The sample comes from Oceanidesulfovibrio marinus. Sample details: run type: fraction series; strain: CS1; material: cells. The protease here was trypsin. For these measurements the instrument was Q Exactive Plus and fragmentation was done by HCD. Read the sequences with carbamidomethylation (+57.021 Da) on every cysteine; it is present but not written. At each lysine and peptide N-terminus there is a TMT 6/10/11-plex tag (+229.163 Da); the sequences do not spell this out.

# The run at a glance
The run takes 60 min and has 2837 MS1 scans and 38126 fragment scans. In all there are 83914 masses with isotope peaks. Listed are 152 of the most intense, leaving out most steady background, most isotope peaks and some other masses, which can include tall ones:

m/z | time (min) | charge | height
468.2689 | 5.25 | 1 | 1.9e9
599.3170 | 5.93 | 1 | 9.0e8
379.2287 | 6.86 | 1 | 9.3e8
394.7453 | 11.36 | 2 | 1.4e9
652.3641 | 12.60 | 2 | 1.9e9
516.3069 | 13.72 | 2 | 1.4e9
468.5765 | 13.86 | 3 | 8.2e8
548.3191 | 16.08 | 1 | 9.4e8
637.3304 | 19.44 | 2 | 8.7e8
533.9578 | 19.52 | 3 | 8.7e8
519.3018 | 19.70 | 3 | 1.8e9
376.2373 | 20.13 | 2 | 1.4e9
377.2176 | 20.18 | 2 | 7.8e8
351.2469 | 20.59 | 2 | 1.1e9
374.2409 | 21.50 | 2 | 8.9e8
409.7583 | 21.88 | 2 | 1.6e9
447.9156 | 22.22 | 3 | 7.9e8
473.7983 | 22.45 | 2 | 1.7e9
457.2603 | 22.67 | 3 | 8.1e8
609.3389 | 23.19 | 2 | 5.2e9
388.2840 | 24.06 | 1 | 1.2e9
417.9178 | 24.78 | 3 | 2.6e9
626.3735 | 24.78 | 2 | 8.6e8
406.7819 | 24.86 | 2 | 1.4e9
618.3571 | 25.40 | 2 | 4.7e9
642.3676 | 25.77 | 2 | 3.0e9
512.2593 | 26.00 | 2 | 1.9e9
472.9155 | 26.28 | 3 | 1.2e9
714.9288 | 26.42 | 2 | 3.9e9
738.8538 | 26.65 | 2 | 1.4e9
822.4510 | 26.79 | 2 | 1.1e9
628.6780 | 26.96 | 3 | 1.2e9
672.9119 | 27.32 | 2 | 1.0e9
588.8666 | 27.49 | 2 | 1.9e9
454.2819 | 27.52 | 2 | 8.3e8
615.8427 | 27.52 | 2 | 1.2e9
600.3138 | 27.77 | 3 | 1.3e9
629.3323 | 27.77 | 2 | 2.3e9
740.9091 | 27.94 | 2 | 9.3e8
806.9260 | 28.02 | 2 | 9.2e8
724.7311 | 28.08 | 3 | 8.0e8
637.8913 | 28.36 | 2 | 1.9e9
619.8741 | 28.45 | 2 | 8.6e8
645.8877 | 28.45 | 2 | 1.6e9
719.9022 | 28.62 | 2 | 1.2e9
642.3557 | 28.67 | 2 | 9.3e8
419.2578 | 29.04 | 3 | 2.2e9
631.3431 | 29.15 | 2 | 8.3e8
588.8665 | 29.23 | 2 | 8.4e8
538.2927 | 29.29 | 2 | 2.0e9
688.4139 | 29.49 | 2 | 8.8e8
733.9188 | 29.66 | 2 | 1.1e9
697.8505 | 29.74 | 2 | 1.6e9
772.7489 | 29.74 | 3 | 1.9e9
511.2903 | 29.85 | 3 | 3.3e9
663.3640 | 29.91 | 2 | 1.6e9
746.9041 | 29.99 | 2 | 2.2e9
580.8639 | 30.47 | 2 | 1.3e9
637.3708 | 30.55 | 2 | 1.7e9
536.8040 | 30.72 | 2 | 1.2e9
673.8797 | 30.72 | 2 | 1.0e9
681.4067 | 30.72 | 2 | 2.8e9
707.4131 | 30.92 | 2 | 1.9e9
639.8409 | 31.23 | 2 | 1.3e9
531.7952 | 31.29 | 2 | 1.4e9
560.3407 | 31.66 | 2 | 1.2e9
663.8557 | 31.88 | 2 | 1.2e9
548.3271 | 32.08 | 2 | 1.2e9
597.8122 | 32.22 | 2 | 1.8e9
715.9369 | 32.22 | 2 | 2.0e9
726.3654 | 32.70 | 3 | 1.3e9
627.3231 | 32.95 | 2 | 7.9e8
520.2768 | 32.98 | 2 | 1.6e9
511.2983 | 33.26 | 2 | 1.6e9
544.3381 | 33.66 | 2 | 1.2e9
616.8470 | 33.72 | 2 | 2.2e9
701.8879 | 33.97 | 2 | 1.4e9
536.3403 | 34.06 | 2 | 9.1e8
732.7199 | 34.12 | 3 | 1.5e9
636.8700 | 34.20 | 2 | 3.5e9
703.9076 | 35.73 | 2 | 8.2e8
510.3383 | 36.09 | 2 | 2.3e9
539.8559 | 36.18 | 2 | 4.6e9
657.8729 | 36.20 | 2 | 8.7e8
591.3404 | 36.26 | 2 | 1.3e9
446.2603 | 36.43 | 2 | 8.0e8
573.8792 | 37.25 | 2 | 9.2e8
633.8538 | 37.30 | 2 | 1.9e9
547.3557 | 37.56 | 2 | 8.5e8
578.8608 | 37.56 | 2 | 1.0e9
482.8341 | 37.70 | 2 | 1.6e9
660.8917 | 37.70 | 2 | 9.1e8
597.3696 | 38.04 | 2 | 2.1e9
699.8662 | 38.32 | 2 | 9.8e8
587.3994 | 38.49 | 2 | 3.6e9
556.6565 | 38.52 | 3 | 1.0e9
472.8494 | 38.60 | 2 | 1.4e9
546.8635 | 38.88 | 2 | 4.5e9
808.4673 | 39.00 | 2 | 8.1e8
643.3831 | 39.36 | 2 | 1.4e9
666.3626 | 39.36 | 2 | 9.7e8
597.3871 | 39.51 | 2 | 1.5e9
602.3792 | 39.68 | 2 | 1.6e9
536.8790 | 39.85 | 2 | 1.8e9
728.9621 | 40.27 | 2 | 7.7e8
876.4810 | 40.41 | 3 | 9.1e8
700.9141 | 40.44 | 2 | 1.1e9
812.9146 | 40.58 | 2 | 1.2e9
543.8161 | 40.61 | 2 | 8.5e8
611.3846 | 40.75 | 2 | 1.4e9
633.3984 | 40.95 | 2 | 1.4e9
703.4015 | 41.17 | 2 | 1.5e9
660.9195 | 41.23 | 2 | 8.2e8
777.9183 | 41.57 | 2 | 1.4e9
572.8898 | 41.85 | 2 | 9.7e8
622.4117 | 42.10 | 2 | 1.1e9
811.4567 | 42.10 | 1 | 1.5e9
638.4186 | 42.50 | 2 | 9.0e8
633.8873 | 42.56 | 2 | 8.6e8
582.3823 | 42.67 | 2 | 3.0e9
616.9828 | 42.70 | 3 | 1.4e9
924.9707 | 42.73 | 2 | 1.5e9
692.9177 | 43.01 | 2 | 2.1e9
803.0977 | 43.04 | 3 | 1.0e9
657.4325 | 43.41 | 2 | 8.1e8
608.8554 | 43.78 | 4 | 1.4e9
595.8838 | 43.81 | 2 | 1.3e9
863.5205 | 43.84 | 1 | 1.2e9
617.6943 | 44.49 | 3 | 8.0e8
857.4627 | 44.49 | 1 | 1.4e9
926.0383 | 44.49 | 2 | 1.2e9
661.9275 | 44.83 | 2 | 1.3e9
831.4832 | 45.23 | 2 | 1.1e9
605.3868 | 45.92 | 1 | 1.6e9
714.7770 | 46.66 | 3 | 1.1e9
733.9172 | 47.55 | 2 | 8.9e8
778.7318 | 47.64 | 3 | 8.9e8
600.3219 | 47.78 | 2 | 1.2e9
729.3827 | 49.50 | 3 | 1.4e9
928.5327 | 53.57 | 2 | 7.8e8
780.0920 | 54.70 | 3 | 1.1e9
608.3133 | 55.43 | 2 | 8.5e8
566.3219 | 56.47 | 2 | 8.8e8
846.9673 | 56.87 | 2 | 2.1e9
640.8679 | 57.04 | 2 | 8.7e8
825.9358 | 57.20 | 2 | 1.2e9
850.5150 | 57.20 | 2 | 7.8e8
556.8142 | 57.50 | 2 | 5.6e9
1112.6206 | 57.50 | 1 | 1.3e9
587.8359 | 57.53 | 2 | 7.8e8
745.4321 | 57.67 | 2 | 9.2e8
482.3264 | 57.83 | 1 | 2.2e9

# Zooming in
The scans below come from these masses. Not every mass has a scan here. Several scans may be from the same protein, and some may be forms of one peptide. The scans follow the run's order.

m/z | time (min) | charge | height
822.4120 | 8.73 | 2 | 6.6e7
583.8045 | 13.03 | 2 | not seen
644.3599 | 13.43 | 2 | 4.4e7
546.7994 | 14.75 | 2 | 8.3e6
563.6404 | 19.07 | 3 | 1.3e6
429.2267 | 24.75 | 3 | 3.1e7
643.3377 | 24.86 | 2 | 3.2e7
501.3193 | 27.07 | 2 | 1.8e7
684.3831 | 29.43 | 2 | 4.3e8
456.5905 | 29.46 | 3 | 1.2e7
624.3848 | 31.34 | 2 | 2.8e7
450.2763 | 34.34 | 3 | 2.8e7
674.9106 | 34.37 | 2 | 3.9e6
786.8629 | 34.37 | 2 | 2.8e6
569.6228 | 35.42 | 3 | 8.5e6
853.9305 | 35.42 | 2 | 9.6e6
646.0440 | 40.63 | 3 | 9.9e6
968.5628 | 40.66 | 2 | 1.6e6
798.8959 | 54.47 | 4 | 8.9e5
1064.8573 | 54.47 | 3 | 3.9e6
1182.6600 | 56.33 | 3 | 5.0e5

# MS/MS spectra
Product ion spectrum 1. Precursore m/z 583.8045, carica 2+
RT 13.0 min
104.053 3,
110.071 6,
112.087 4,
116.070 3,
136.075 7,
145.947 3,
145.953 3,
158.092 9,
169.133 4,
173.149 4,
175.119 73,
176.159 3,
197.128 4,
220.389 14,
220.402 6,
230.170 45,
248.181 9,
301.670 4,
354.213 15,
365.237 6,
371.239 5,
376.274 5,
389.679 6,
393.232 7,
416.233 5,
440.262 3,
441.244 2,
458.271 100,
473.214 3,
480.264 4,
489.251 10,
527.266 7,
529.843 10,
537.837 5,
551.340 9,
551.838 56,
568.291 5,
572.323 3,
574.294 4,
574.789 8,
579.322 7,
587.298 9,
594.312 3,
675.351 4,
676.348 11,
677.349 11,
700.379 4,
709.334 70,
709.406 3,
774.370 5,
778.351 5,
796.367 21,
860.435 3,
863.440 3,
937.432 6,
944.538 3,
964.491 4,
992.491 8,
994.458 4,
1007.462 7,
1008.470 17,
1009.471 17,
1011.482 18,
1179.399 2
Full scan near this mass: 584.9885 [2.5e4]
Candidate peptides:
1. YSNDSPVR [99%]
Source protein: Uncharacterized protein (E8L03_10545, A0ABX6NGD6)
Interpreted peaks:
y(1) +R: 175.119
y(3) +PV: 371.239
y(4) +S: 458.271
y(7) +SND: 774.370
b(1) +Y: 393.232
b(2) +S: 480.264
b(3) +N: 594.312
b(4) +D: 709.334
b(5) +S: 796.367
b(7) +PV: 992.491
y(1)-NH3: 158.092
y(3)-NH3: 354.213
y(4)-H2O: 440.262
y(4)-NH3: 441.244
b(5)-H2O: 778.351
a(1): 365.237
a(7): 964.491
int PV-CO: 169.133
int PV: 197.128
immonium R-NH3: 112.087
immonium Y: 136.075
intact tag: 230.170

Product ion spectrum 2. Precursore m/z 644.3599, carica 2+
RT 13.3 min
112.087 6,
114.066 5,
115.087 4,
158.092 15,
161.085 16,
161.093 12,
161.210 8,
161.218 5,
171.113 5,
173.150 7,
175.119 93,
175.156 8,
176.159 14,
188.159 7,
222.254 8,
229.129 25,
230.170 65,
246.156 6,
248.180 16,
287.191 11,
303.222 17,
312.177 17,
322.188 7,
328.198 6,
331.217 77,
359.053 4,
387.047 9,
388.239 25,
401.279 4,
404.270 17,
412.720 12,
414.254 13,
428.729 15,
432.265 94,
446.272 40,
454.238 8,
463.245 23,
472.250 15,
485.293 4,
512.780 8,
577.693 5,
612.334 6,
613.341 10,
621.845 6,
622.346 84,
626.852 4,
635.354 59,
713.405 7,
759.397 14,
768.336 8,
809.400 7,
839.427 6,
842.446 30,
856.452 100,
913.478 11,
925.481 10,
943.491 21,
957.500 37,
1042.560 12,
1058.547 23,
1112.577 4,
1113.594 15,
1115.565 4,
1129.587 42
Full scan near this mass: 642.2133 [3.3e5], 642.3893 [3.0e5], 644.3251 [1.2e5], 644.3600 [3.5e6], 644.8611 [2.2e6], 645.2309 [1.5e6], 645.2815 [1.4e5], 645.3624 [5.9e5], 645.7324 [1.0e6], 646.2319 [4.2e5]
Candidate peptides:
1. TTPPSETVAR [99%]
Source protein: YcaO domain-containing protein (E8L03_06430, A0ABX6NDA9)
Interpreted peaks:
y(1) +R: 175.119
y(2) +A: 246.156
y(4) +TV: 446.272
y(7) +PSE: 759.397
y(8) +P: 856.452
y(8) 2+: 428.729
y(9) +T: 957.500
b(1) +T: 331.217
b(2) +T: 432.265
b(5) +PPS: 713.405
b(6) +E: 842.446
b(7) +T: 943.491
b(8) +V: 1042.560
b(9) +A: 1113.594
y(1)-NH3: 158.092
y(2)-NH3: 229.129
y(3)-NH3: 328.198
y(8)-NH3: 839.427
b(2)-H2O: 414.254
b(7)-H2O: 925.481
a(1): 303.222
a(2): 404.270
prec-H2O 2+: 635.354
int VA: 171.113
immonium R-NH3: 112.087
intact tag: 230.170

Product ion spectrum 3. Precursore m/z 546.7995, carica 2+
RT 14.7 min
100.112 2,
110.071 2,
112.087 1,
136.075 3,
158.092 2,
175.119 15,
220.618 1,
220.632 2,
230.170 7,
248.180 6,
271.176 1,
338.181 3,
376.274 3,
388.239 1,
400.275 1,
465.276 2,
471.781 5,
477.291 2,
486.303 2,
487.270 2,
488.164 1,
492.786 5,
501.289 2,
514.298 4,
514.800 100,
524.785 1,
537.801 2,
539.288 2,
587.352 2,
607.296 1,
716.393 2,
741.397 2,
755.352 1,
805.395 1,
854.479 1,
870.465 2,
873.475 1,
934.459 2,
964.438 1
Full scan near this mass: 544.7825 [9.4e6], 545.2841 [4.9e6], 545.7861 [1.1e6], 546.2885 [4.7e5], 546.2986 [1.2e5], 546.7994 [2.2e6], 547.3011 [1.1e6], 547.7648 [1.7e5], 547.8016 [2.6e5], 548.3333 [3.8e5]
Candidate peptides:
1. M(ox)ETPTIR [90%]
Source protein: YcaO domain-containing protein (E8L03_06430, A0ABX6NDA9)
Interpreted peaks:
y(1) +R: 175.119
y(4) +PTI: 486.303
y(5) +T: 587.352
y(6) +E: 716.393
b(3) +M(ox)ET: 607.296
b(5) +PT: 805.395
y(1)-NH3: 158.092
y(2)-NH3: 271.176
b(5)-CH4SO: 741.397
b(6)-CH4SO: 854.479
prec-CH4SO 2+: 514.800
immonium R-NH3: 112.087
intact tag: 230.170

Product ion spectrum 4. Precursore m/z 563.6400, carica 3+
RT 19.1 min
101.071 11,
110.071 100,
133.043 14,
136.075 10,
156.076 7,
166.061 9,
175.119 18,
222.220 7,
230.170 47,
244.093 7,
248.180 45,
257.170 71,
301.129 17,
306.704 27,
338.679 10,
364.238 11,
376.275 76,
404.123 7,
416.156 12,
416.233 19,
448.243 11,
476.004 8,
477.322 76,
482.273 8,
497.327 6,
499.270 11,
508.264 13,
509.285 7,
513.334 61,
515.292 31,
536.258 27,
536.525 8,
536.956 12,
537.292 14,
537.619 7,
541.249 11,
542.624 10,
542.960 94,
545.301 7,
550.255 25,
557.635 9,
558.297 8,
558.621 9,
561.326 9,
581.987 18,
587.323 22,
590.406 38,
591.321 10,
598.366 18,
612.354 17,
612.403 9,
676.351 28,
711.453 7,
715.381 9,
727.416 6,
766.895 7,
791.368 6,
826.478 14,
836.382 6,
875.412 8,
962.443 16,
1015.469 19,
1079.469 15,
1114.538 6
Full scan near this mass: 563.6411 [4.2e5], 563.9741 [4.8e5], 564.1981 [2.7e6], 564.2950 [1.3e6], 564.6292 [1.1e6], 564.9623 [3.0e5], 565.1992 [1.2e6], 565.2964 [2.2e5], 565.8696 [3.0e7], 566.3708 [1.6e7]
Candidate peptides:
1. EIDQCSHITK [99%]
Source protein: histidine kinase (E8L03_04980, A0ABX6NFE7)
Interpreted peaks:
y(1) +K: 376.275
y(2) +T: 477.322
y(3) +I: 590.406
y(4) 2+ +H: 364.238
b(3) +EID: 587.323
b(4) +Q: 715.381
b(5) +C: 875.412
b(6) +S: 962.443
b(7) 2+ +H: 550.255
b(7)-H2O 2+: 541.249
prec-H2O 3+: 557.635
int DQC: 404.123
immonium Q: 101.071
immonium H: 110.071
immonium C(cam): 133.043
intact tag: 230.170
Probable co-eluting peptide: AM(ox)IDCQDVHK [z=3] - b(2) 448.243, y(2) 513.334, b(3) 561.326, y(3) 612.403, b(4) 676.351, b(5) 836.382, b(7) 1079.469

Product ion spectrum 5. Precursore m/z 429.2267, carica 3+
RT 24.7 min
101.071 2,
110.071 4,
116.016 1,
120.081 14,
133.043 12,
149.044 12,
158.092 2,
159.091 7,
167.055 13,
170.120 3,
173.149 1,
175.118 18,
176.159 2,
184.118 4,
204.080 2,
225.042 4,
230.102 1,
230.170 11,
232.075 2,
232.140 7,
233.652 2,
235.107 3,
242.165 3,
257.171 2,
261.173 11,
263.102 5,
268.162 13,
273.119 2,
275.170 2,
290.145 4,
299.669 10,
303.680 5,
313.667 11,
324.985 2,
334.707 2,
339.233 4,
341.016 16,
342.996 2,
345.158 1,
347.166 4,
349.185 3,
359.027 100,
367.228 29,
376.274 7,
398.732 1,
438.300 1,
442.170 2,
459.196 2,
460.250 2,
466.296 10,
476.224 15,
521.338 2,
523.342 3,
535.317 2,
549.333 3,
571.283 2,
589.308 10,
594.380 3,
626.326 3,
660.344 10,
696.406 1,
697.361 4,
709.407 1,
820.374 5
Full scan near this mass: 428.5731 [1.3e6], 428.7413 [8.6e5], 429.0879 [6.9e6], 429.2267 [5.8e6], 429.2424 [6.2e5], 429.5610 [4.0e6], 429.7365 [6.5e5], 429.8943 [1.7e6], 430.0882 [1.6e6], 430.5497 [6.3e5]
Candidate peptides:
1. HVCALWDR [99%]
Source protein: YcaO domain-containing protein (E8L03_06430, A0ABX6NDA9)
Interpreted peaks:
y(1) +R: 175.118
y(2) +D: 290.145
y(3) +W: 476.224
y(4) +L: 589.308
y(5) +A: 660.344
y(6) +C: 820.374
b(1) +H: 367.228
b(1) 2+: 184.118
b(2) +V: 466.296
b(2) 2+: 233.652
b(3) +C: 626.326
b(3) 2+: 313.667
b(4) +A: 697.361
b(4) 2+: 349.185
y(1)-NH3: 158.092
y(2)-NH3: 273.119
y(3)-NH3: 459.196
y(3)-NH3 2+: 230.102
a(1): 339.233
a(2): 438.300
int CAL: 345.158
immonium H: 110.071
immonium C(cam): 133.043
immonium W: 159.091
intact tag: 230.170

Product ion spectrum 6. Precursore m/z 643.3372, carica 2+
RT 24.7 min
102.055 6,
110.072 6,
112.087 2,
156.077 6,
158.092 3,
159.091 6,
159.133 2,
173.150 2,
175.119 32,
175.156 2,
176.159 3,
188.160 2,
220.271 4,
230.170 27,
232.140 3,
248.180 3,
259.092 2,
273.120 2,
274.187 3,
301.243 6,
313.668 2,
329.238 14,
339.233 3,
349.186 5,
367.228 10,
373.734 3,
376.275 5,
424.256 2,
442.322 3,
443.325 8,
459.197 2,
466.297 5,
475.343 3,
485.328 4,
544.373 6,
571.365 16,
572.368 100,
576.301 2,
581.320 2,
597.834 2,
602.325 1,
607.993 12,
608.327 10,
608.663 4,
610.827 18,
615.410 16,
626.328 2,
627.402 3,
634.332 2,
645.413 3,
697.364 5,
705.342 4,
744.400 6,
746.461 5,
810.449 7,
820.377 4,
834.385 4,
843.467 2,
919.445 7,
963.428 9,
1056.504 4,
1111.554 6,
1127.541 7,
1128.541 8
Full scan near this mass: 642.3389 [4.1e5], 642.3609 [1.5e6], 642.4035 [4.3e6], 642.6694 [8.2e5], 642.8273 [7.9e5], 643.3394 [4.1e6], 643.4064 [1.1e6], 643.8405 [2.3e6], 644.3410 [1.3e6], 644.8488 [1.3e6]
The same neutral mass as scan 5, at another charge and at about the same time. Recurring here: that scan's b(1), b(2), b(3), b(4), b(4) 2+, y(1) and y(6).
Candidate peptides:
1. HVCALWDR [99%]
Source protein: YcaO domain-containing protein (E8L03_06430, A0ABX6NDA9)
Interpreted peaks:
y(1) +R: 175.119
y(6): 820.377
y(7) +V: 919.445
b(1) +H: 367.228
b(2) +V: 466.297
b(3) +C: 626.328
b(4) +A: 697.364
b(4) 2+: 349.186
b(5) +L: 810.449
b(7) +WD: 1111.554
y(1)-NH3: 158.092
y(2)-NH3: 273.120
y(3)-NH3: 459.197
a(1): 339.233
prec-H2O 2+: 634.332
immonium H: 110.072
immonium R-NH3: 112.087
immonium W: 159.091
intact tag: 230.170

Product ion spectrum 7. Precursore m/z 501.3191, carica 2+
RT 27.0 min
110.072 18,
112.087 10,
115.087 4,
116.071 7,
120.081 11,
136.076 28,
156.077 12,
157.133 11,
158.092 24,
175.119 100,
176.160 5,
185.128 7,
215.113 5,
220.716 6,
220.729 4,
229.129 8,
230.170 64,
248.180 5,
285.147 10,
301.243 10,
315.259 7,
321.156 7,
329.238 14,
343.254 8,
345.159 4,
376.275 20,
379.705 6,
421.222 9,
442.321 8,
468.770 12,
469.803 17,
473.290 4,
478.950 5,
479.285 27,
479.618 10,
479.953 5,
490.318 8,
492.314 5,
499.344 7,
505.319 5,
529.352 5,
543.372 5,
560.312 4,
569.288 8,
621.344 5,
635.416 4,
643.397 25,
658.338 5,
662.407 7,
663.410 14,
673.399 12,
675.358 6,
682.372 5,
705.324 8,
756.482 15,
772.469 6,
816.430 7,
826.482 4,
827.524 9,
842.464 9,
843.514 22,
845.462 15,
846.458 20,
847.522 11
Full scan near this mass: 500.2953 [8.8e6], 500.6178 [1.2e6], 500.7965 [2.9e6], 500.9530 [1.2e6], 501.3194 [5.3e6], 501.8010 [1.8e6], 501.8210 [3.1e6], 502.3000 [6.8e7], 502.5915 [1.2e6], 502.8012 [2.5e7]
Candidate peptides:
1. VLSNIAR [99%]
Source protein: Radical SAM protein (E8L03_01285, A0ABX6NAL8)
Interpreted peaks:
y(1) +R: 175.119
y(5): 560.312
y(6) +L: 673.399
b(1) +V: 329.238
b(2) +L: 442.321
b(3) +S: 529.352
b(4) +N: 643.397
b(5) +I: 756.482
b(6) +A: 827.524
y(1)-NH3: 158.092
y(2)-NH3: 229.129
a(1): 301.243
prec-H2O 2+: 492.314
immonium R-NH3: 112.087
intact tag: 230.170

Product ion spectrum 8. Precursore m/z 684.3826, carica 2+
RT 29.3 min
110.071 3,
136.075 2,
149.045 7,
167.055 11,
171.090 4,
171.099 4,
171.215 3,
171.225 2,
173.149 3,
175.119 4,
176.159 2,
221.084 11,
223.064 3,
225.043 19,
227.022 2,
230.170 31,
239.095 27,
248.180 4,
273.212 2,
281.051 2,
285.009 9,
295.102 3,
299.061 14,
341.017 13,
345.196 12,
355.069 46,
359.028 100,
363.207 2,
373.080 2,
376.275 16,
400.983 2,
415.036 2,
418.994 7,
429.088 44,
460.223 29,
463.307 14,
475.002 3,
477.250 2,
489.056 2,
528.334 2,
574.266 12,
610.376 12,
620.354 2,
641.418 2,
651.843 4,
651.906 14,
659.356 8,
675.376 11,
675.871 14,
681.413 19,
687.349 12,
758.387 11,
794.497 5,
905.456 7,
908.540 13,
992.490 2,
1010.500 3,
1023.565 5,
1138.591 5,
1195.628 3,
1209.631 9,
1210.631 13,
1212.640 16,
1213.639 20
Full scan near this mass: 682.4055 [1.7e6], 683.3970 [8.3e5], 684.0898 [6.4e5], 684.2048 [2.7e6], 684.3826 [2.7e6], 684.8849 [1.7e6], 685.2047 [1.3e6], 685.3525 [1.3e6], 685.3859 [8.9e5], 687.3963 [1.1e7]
Candidate peptides:
1. DDNIAFSK [99%]
Source protein: Uncharacterized protein (E8L03_10545, A0ABX6NGD6)
Interpreted peaks:
y(1) +K: 376.275
y(2) +S: 463.307
y(3) +F: 610.376
y(4) +A: 681.413
y(5) +I: 794.497
y(6) +N: 908.540
y(7) +D: 1023.565
b(1) +D: 345.196
b(2) +D: 460.223
b(3) +N: 574.266
b(4) +I: 687.349
b(5) +A: 758.387
b(6) +F: 905.456
b(7) +S: 992.490
a(4): 659.356
prec-H2O 2+: 675.376
prec-NH3 2+: 675.871
intact tag: 230.170

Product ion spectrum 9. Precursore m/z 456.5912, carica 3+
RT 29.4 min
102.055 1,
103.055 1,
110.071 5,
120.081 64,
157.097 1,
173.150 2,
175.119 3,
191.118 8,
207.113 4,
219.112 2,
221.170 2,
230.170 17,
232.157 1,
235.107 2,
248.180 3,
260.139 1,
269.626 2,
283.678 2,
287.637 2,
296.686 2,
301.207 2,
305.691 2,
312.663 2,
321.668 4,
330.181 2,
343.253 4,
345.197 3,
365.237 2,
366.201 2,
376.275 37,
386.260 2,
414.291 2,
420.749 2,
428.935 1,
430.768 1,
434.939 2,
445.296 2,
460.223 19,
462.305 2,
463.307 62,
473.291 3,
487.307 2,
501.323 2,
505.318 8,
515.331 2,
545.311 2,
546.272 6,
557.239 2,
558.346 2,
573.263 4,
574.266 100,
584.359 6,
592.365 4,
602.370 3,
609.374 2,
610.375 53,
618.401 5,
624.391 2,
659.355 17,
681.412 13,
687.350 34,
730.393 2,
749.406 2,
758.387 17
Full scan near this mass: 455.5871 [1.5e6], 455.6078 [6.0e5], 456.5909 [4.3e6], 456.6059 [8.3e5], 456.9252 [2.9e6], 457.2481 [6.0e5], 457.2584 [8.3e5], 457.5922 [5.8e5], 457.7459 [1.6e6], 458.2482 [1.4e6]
The same neutral mass as scan 8, at another charge and at about the same time. Recurring here: scan 8's b(2), b(3), b(4), b(5), y(1), y(2), y(3) and y(4).
Candidate peptides:
1. DDNIAFSK [99%]
Source protein: Uncharacterized protein (E8L03_10545, A0ABX6NGD6)
Interpreted peaks:
y(1) +K: 376.275
y(2) +S: 463.307
y(2) 2+: 232.157
y(3) +F: 610.375
y(3) 2+: 305.691
y(4) +A: 681.412
b(1) +D: 345.197
b(2) +D: 460.223
b(3) +N: 574.266
b(4) +I: 687.350
b(5) +A: 758.387
y(2)-H2O: 445.296
y(3)-H2O: 592.365
y(3)-H2O 2+: 296.686
b(3)-NH3: 557.239
a(3): 546.272
a(4): 659.355
a(5): 730.393
int AF-CO: 191.118
int FS-CO: 207.113
int AF: 219.112
int FS: 235.107
immonium F: 120.081
intact tag: 230.170

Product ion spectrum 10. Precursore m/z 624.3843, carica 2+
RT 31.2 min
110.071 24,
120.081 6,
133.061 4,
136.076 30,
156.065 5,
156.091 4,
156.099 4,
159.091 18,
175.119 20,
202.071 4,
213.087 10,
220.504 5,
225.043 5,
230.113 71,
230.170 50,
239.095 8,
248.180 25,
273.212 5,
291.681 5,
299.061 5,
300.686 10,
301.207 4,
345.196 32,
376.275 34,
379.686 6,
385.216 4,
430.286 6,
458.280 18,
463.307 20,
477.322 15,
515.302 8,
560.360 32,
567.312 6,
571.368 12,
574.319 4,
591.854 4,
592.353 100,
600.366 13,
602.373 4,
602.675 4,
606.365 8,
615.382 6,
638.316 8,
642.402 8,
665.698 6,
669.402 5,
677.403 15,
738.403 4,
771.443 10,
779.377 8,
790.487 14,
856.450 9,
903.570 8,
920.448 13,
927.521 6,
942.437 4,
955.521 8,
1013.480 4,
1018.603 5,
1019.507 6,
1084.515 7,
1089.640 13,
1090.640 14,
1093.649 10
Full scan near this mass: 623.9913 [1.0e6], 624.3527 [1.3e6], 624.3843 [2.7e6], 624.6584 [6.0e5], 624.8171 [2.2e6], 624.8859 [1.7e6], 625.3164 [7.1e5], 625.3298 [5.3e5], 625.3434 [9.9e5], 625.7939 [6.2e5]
Candidate peptides:
1. DILAETK [99%]
Source protein: YcaO domain-containing protein (E8L03_06430, A0ABX6NDA9)
Interpreted peaks:
y(1) +K: 376.275
y(2) +T: 477.322
y(3) +E: 606.365
y(4) +A: 677.403
y(5) +L: 790.487
y(6) +I: 903.570
b(1) +D: 345.196
b(2) +I: 458.280
b(3) +L: 571.368
b(4) +A: 642.402
b(5) +E: 771.443
a(2): 430.286
prec-H2O 2+: 615.382
intact tag: 230.170
Probable co-eluting peptide: DPSSYYAAWHSK [z=3] - y(2) 463.307, y(3) 600.366, b(5) 779.377, b(6) 942.437, b(7) 1013.480, b(8) 1084.515

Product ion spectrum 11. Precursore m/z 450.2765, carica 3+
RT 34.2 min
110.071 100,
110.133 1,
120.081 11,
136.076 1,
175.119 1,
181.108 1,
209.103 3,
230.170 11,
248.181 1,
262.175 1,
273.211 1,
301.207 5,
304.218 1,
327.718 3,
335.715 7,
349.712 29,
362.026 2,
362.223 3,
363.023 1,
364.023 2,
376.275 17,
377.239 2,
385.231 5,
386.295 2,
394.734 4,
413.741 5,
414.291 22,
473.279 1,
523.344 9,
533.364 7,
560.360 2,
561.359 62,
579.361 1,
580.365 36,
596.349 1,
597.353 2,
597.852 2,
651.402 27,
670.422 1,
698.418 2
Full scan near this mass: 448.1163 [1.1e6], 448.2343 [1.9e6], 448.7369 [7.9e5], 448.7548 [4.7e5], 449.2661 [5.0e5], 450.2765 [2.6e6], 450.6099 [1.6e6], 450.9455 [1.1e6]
Candidate peptides:
1. ALFHAGFK [99%]
Source protein: Uncharacterized protein (E8L03_10545, A0ABX6NGD6)
Interpreted peaks:
y(1) +K: 376.275
y(2) +F: 523.344
y(2) 2+: 262.175
y(3) +G: 580.365
y(4) +A: 651.402
y(5) 2+ +H: 394.734
b(1) +A: 301.207
b(2) +L: 414.291
b(3) +F: 561.359
b(4) +H: 698.418
b(4) 2+: 349.712
b(5) 2+ +A: 385.231
b(6) 2+ +G: 413.741
a(1): 273.211
a(2): 386.295
a(3): 533.364
a(4): 670.422
int HA-CO: 181.108
int HA: 209.103
immonium H: 110.071
immonium F: 120.081
intact tag: 230.170

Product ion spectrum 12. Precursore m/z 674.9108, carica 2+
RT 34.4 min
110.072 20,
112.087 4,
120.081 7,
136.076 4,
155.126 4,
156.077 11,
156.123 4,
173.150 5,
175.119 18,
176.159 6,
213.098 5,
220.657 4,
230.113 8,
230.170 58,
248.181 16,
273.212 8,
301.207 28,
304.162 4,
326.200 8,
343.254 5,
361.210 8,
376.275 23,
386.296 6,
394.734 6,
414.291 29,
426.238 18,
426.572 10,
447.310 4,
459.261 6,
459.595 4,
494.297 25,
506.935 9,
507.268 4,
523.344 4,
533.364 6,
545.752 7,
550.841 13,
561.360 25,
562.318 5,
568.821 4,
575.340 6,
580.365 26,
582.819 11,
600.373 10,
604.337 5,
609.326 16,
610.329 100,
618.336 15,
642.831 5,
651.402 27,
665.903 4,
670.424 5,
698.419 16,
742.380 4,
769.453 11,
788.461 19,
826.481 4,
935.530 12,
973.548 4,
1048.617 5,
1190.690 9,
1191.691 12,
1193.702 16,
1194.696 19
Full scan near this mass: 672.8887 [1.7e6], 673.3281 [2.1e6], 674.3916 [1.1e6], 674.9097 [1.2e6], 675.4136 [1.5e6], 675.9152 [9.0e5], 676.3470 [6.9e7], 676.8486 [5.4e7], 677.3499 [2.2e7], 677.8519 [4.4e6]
Same neutral mass as scan 11, at another charge and at about the same time. The peaks in common include that scan's b(2), b(3), b(4), y(1), y(2), y(3), y(4) and y(5) 2+.
Candidate peptides:
1. ALFHAGFK [99%]
Source protein: Uncharacterized protein (E8L03_10545, A0ABX6NGD6)
Interpreted peaks:
y(1) +K: 376.275
y(2) +F: 523.344
y(3) +G: 580.365
y(4) +A: 651.402
y(5) +H: 788.461
y(5) 2+: 394.734
y(6) +F: 935.530
y(7) +L: 1048.617
b(1) +A: 301.207
b(2) +L: 414.291
b(3) +F: 561.360
b(4) +H: 698.419
b(5) +A: 769.453
b(6) +G: 826.481
b(7) +F: 973.548
a(1): 273.212
a(2): 386.296
a(3): 533.364
a(4): 670.424
prec-H2O 2+: 665.903
immonium H: 110.072
immonium F: 120.081
intact tag: 230.170

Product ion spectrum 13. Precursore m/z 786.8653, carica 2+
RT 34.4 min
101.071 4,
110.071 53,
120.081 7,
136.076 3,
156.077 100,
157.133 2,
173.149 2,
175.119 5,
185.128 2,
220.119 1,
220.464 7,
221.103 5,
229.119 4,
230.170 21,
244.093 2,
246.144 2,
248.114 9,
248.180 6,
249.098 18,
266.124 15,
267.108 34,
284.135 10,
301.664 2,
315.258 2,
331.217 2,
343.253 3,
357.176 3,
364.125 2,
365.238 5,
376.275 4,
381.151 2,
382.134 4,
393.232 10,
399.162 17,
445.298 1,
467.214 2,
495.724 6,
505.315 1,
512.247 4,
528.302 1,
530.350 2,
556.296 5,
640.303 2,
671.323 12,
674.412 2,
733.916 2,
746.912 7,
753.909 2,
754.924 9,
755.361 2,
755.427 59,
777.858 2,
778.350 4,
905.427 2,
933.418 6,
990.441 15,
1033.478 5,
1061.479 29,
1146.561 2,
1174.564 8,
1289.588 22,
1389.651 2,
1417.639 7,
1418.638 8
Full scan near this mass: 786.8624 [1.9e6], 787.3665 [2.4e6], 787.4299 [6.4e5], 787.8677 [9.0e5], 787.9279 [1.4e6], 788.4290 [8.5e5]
Candidate peptides:
1. YYDDFGAIDQH [99%]
Source protein: Uncharacterized protein (E8L03_10545, A0ABX6NGD6)
Interpreted peaks:
y(1) +H: 156.077
y(2) +Q: 284.135
y(3) +D: 399.162
y(4) +I: 512.247
y(6) +GA: 640.303
b(1) +Y: 393.232
b(2) +Y: 556.296
b(3) +D: 671.323
b(5) +DF: 933.418
b(6) +G: 990.441
b(7) +A: 1061.479
b(8) +I: 1174.564
b(9) +D: 1289.588
b(10) +Q: 1417.639
y(2)-H2O: 266.124
y(2)-NH3: 267.108
y(3)-H2O: 381.151
y(3)-NH3: 382.134
a(1): 365.238
a(2): 528.302
a(5): 905.427
a(7): 1033.478
a(8): 1146.561
a(10): 1389.651
prec-H2O 2+: 777.858
prec-NH3 2+: 778.350
int AI-CO: 157.133
int AI: 185.128
int ID: 229.119
int DQ: 244.093
int IDQ: 357.176
immonium Q: 101.071
immonium H: 110.071
immonium F: 120.081
immonium Y: 136.076
intact tag: 230.170
b(10) M+1: 1418.638

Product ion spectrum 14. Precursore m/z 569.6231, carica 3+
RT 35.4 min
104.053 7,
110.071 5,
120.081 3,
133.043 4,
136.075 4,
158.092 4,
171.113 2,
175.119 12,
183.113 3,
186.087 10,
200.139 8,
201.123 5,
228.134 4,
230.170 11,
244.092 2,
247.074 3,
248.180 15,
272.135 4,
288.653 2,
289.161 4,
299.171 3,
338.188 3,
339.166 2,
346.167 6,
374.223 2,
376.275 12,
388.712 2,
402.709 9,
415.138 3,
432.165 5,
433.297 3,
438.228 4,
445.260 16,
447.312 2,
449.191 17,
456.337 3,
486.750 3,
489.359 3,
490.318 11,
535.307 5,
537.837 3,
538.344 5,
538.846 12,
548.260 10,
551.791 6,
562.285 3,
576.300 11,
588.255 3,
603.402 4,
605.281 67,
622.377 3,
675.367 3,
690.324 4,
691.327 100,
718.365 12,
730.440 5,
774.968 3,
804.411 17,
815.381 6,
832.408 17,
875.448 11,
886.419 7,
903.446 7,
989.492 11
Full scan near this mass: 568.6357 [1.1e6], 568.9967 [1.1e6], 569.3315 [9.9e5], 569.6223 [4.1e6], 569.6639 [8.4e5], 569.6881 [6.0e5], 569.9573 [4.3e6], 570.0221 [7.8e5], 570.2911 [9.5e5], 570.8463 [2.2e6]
Candidate peptides:
1. GSAMDIANLGVCNR [99%]
Source protein: YcaO domain-containing protein (E8L03_06430, A0ABX6NDA9)
Interpreted peaks:
y(1) +R: 175.119
y(2) +N: 289.161
y(3) +C: 449.191
y(4) +V: 548.260
y(5) +G: 605.281
y(6) +L: 718.365
y(7) +N: 832.408
y(8) +A: 903.446
b(2) +GS: 374.223
b(3) +A: 445.260
b(4) +M: 576.300
b(5) +D: 691.327
b(6) +I: 804.411
b(7) +A: 875.448
b(8) +N: 989.492
y(1)-NH3: 158.092
y(2)-NH3: 272.135
y(3)-NH3: 432.165
y(5)-NH3: 588.255
y(7)-NH3: 815.381
y(8)-NH3: 886.419
int LG: 171.113
int AN: 186.087
int NL-CO: 200.139
int NL: 228.134
int MD: 247.074
int IAN: 299.171
immonium M: 104.053
immonium C(cam): 133.043
intact tag: 230.170

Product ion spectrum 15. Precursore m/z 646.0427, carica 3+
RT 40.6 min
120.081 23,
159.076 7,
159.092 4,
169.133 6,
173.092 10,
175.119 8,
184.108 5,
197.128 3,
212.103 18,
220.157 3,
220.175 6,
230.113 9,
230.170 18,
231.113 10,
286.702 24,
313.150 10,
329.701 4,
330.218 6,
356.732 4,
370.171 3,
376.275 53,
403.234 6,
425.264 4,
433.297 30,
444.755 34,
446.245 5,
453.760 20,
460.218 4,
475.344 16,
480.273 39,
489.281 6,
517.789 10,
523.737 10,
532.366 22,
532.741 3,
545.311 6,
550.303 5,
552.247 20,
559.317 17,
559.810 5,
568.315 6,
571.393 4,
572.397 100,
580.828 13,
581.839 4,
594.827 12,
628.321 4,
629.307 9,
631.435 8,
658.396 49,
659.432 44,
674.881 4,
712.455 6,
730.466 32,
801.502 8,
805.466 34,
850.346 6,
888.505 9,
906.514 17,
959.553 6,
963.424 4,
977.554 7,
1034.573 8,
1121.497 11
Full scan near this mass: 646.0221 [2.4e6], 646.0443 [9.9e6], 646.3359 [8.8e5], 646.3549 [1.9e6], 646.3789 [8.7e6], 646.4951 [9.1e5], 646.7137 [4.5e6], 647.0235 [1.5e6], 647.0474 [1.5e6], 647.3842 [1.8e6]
Candidate peptides:
1. SEIVFTAGTAASPVK [99%]
Source protein: YcaO domain-containing protein (E8L03_06430, A0ABX6NDA9)
Interpreted peaks:
y(1) +K: 376.275
y(2) +V: 475.344
y(3) +P: 572.397
y(3) 2+: 286.702
y(4) +S: 659.432
y(4) 2+: 330.218
y(5) +A: 730.466
y(6) +A: 801.502
b(2) +SE: 446.245
b(4) +IV: 658.396
b(5) +F: 805.466
b(6) +T: 906.514
b(7) +A: 977.554
b(8) +G: 1034.573
y(5)-H2O: 712.455
y(5)-H2O 2+: 356.732
b(6)-H2O: 888.505
int GT: 159.076
int PV-CO: 169.133
int TA: 173.092
int PV: 197.128
int TAG-H2O: 212.103
int TAG: 230.113
immonium F: 120.081
intact tag: 230.170

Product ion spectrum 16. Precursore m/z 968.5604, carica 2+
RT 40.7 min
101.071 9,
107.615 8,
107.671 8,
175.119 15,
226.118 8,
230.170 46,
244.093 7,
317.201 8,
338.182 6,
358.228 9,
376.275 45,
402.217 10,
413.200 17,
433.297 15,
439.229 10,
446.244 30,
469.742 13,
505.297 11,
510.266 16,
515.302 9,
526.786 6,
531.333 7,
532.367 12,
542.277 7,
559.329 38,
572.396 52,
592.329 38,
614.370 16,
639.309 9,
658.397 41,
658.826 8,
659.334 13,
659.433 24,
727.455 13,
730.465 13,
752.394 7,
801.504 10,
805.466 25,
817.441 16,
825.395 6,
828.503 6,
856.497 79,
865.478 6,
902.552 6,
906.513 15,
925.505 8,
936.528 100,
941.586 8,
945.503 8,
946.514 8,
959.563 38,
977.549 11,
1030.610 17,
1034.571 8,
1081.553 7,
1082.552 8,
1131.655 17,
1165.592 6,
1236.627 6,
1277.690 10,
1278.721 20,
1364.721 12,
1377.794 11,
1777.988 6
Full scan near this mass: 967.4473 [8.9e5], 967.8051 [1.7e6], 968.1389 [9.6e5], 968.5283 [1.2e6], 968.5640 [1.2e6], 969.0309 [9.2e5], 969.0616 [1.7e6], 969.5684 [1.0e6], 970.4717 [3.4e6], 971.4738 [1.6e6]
The same neutral mass as scan 15, at another charge and at about the same time. The peaks in common include that scan's b(6), b(7), b(8), y(1), y(3), y(4), y(5) and y(6).
Candidate peptides:
1. SEIVFTAGTAASPVK [99%]
Source protein: YcaO domain-containing protein (E8L03_06430, A0ABX6NDA9)
Interpreted peaks:
y(1) +K: 376.275
y(3) +PV: 572.396
y(4) +S: 659.433
y(5) +A: 730.465
y(6) +A: 801.504
y(7) +T: 902.552
y(8) +G: 959.563
y(9) +A: 1030.610
y(10) +T: 1131.655
y(11) +F: 1278.721
y(12) +V: 1377.794
b(1) +S: 317.201
b(2) +E: 446.244
b(3) +I: 559.329
b(4) +V: 658.397
b(5) +F: 805.466
b(6) +T: 906.513
b(7) +A: 977.549
b(8) +G: 1034.571
b(11) +TAA: 1277.690
b(12) +S: 1364.721
a(3): 531.333
intact tag: 230.170

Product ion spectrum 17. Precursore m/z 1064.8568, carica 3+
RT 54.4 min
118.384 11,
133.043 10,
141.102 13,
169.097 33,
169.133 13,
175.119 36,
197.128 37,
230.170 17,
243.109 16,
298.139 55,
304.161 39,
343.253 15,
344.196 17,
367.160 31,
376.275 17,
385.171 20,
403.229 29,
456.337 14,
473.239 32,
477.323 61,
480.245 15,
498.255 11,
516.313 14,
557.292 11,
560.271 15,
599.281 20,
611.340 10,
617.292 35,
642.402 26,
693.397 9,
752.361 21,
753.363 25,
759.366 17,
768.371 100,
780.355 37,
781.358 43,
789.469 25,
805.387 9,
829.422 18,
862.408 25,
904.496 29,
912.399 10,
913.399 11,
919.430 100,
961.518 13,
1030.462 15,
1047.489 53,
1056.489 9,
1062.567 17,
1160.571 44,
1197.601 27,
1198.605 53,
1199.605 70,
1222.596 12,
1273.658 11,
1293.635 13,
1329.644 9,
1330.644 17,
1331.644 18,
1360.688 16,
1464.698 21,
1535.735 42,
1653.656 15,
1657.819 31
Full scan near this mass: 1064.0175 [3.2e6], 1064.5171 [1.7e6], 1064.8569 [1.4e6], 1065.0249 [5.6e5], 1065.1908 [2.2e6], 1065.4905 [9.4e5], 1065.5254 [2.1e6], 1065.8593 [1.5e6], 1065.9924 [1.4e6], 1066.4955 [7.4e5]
Candidate peptides:
1. ILGEFN(deam)GTCAGNAPAESLLQGGCELVER [99%]
Source protein: YcaO domain-containing protein (E8L03_06430, A0ABX6NDA9)
Interpreted peaks:
y(1) +R: 175.119
y(2) +E: 304.161
y(3) +V: 403.229
y(4) +L: 516.313
y(6) +CE: 805.387
y(7) +G: 862.408
y(8) +G: 919.430
y(9) +Q: 1047.489
y(10) +L: 1160.571
y(11) +L: 1273.658
y(12) +S: 1360.688
y(15) +PAE: 1657.819
b(1) +I: 343.253
b(2) +L: 456.337
b(4) +GE: 642.402
b(5) +F: 789.469
b(6) +N(deam): 904.496
b(7) +G: 961.518
b(8) +T: 1062.567
b(9) +C: 1222.596
b(10) +A: 1293.635
b(12) +GN: 1464.698
b(13) +A: 1535.735
y(9)-NH3: 1030.462
int AP-CO: 141.102
int AP: 169.097
int AGN: 243.109
int PAE: 298.139
int PAES: 385.171
int PAESL: 498.255
int PAESLL: 611.340
immonium C(cam): 133.043
intact tag: 230.170

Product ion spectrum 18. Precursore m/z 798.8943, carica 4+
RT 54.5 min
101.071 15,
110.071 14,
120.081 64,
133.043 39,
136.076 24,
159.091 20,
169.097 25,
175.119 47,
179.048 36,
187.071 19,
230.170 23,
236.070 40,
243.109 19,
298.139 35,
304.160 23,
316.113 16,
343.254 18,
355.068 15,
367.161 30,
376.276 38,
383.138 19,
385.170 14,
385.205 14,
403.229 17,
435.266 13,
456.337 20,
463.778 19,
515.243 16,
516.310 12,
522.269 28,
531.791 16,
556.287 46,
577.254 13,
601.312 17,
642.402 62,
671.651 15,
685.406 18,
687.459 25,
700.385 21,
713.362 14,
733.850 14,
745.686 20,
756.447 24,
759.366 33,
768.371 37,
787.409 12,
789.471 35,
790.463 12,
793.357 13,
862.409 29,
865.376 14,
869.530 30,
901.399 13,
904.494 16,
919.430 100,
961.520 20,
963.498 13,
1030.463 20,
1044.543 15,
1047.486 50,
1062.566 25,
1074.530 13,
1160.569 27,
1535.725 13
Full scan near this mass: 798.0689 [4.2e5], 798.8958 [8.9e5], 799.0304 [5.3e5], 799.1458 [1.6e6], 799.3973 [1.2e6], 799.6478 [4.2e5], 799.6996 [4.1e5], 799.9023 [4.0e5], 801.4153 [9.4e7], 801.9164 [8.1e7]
The same neutral mass as scan 17, in a different charge state and at about the same time. Shared peaks include that scan's y(1), y(2), y(3), y(4), y(7), y(8), y(9) and y(10).
Candidate peptides:
1. ILGEFN(deam)GTCAGNAPAESLLQGGCELVER [95%]
Source protein: YcaO domain-containing protein (E8L03_06430, A0ABX6NDA9)
Interpreted peaks:
y(1) +R: 175.119
y(2) +E: 304.160
y(3) +V: 403.229
y(4) +L: 516.310
y(7) +GCE: 862.409
y(8) +G: 919.430
y(9) +Q: 1047.486
y(10) +L: 1160.569
b(1) +I: 343.254
b(2) +L: 456.337
b(4) +GE: 642.402
b(5) +F: 789.471
b(6) +N(deam): 904.494
b(7) +G: 961.520
b(8) +T: 1062.566
b(13): 1535.725
y(9)-NH3: 1030.463
y(9)-H2O 2+: 515.243
b(8)-H2O: 1044.543
int AGN: 243.109
int PAE: 298.139
int PAES: 385.170
immonium Q: 101.071
immonium F: 120.081
immonium C(cam): 133.043
intact tag: 230.170

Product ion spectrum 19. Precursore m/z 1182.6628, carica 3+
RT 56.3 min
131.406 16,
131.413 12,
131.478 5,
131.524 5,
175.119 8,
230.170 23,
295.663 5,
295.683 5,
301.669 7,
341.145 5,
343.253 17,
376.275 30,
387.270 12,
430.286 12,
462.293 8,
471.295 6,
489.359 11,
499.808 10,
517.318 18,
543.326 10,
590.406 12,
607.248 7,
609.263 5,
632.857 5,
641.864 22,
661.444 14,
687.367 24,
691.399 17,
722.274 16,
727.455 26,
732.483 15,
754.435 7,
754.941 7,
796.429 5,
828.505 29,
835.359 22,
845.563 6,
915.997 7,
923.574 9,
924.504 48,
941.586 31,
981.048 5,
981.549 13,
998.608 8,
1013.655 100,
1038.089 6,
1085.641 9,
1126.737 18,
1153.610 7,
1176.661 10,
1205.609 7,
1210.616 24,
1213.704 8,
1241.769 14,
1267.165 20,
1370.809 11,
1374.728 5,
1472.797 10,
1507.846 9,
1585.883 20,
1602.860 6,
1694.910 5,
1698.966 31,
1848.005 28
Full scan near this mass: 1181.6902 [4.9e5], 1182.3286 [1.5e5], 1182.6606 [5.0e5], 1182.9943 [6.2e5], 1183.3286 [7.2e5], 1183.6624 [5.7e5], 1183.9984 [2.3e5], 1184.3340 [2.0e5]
Candidate peptides:
1. ISSPITIGSQCVLLPENHEDIPALAATLK [99%]
Source protein: Radical SAM protein (E8L03_01285, A0ABX6NAL8)
Interpreted peaks:
y(1) +K: 376.275
y(2) +L: 489.359
y(3) +T: 590.406
y(4) +A: 661.444
y(5) +A: 732.483
y(6) +L: 845.563
y(8) +PA: 1013.655
y(9) +I: 1126.737
y(10) +D: 1241.769
y(11) +E: 1370.809
y(12) 2+ +H: 754.435
y(15) +PEN: 1848.005
y(15) 2+: 924.504
y(16) 2+ +L: 981.048
b(1) +I: 343.253
b(2) +S: 430.286
b(3) +S: 517.318
b(5) +PI: 727.455
b(6) +T: 828.505
b(7) +I: 941.586
b(8) +G: 998.608
b(9) +S: 1085.641
b(10) +Q: 1213.704
b(12) +CV: 1472.797
b(13) +L: 1585.883
b(14) +L: 1698.966
b(20) 2+: 1210.616
b(21) 2+ +I: 1267.165
y(15)-NH3 2+: 915.997
b(7)-H2O: 923.574
prec-H2O 3+: 1176.661
int PEN: 341.145
int PENHE: 607.248
int PENHED: 722.274
intact tag: 230.170
y(12) 2+ M+1: 754.941

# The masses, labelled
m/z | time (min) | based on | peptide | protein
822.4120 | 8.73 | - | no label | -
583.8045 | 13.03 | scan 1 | YSNDSPVR | Uncharacterized protein (A0ABX6NGD6)
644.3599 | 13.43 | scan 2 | TTPPSETVAR | YcaO domain-containing protein (A0ABX6NDA9)
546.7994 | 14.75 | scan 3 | M(ox)ETPTIR | YcaO domain-containing protein (A0ABX6NDA9)
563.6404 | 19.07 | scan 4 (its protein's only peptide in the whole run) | EIDQCSHITK | histidine kinase (A0ABX6NFE7) (rests on one peptide)
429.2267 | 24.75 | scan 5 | HVCALWDR | YcaO domain-containing protein (A0ABX6NDA9)
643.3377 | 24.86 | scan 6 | HVCALWDR | YcaO domain-containing protein (A0ABX6NDA9)
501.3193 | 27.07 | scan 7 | VLSNIAR | Radical SAM protein (A0ABX6NAL8)
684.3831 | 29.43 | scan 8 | DDNIAFSK | Uncharacterized protein (A0ABX6NGD6)
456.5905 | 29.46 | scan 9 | DDNIAFSK | Uncharacterized protein (A0ABX6NGD6)
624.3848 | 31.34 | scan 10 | DILAETK | YcaO domain-containing protein (A0ABX6NDA9)
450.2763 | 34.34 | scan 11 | ALFHAGFK | Uncharacterized protein (A0ABX6NGD6)
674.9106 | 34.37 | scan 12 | ALFHAGFK | Uncharacterized protein (A0ABX6NGD6)
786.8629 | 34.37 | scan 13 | YYDDFGAIDQH | Uncharacterized protein (A0ABX6NGD6)
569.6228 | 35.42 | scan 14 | GSAMDIANLGVCNR | YcaO domain-containing protein (A0ABX6NDA9)
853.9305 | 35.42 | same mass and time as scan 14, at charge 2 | GSAMDIANLGVCNR | YcaO domain-containing protein (A0ABX6NDA9)
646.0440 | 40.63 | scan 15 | SEIVFTAGTAASPVK | YcaO domain-containing protein (A0ABX6NDA9)
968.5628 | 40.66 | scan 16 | SEIVFTAGTAASPVK | YcaO domain-containing protein (A0ABX6NDA9)
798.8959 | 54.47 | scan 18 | ILGEFN(deam)GTCAGNAPAESLLQGGCELVER | YcaO domain-containing protein (A0ABX6NDA9)
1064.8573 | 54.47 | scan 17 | ILGEFN(deam)GTCAGNAPAESLLQGGCELVER | YcaO domain-containing protein (A0ABX6NDA9)
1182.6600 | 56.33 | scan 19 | ISSPITIGSQCVLLPENHEDIPALAATLK | Radical SAM protein (A0ABX6NAL8)

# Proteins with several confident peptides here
- Scans 1, 8, 9, 11, 12 and 13: 4 peptides of Uncharacterized protein (E8L03_10545, A0ABX6NGD6). These scans cover residues 87-94, 118-125, 127-134 and 276-286 of its 387 residues.
- Scans 2, 3, 5, 6, 10, 14, 15, 16, 17 and 18: 7 peptides of YcaO domain-containing protein (E8L03_06430, A0ABX6NDA9). These scans cover residues 18-27, 38-44, 177-212, 215-221, 272-286 and 531-544 of its 580 residues.
- Scans 7 and 19: 2 peptides of Radical SAM protein (E8L03_01285, A0ABX6NAL8). These scans cover residues 183-189 and 197-225 of its 379 residues.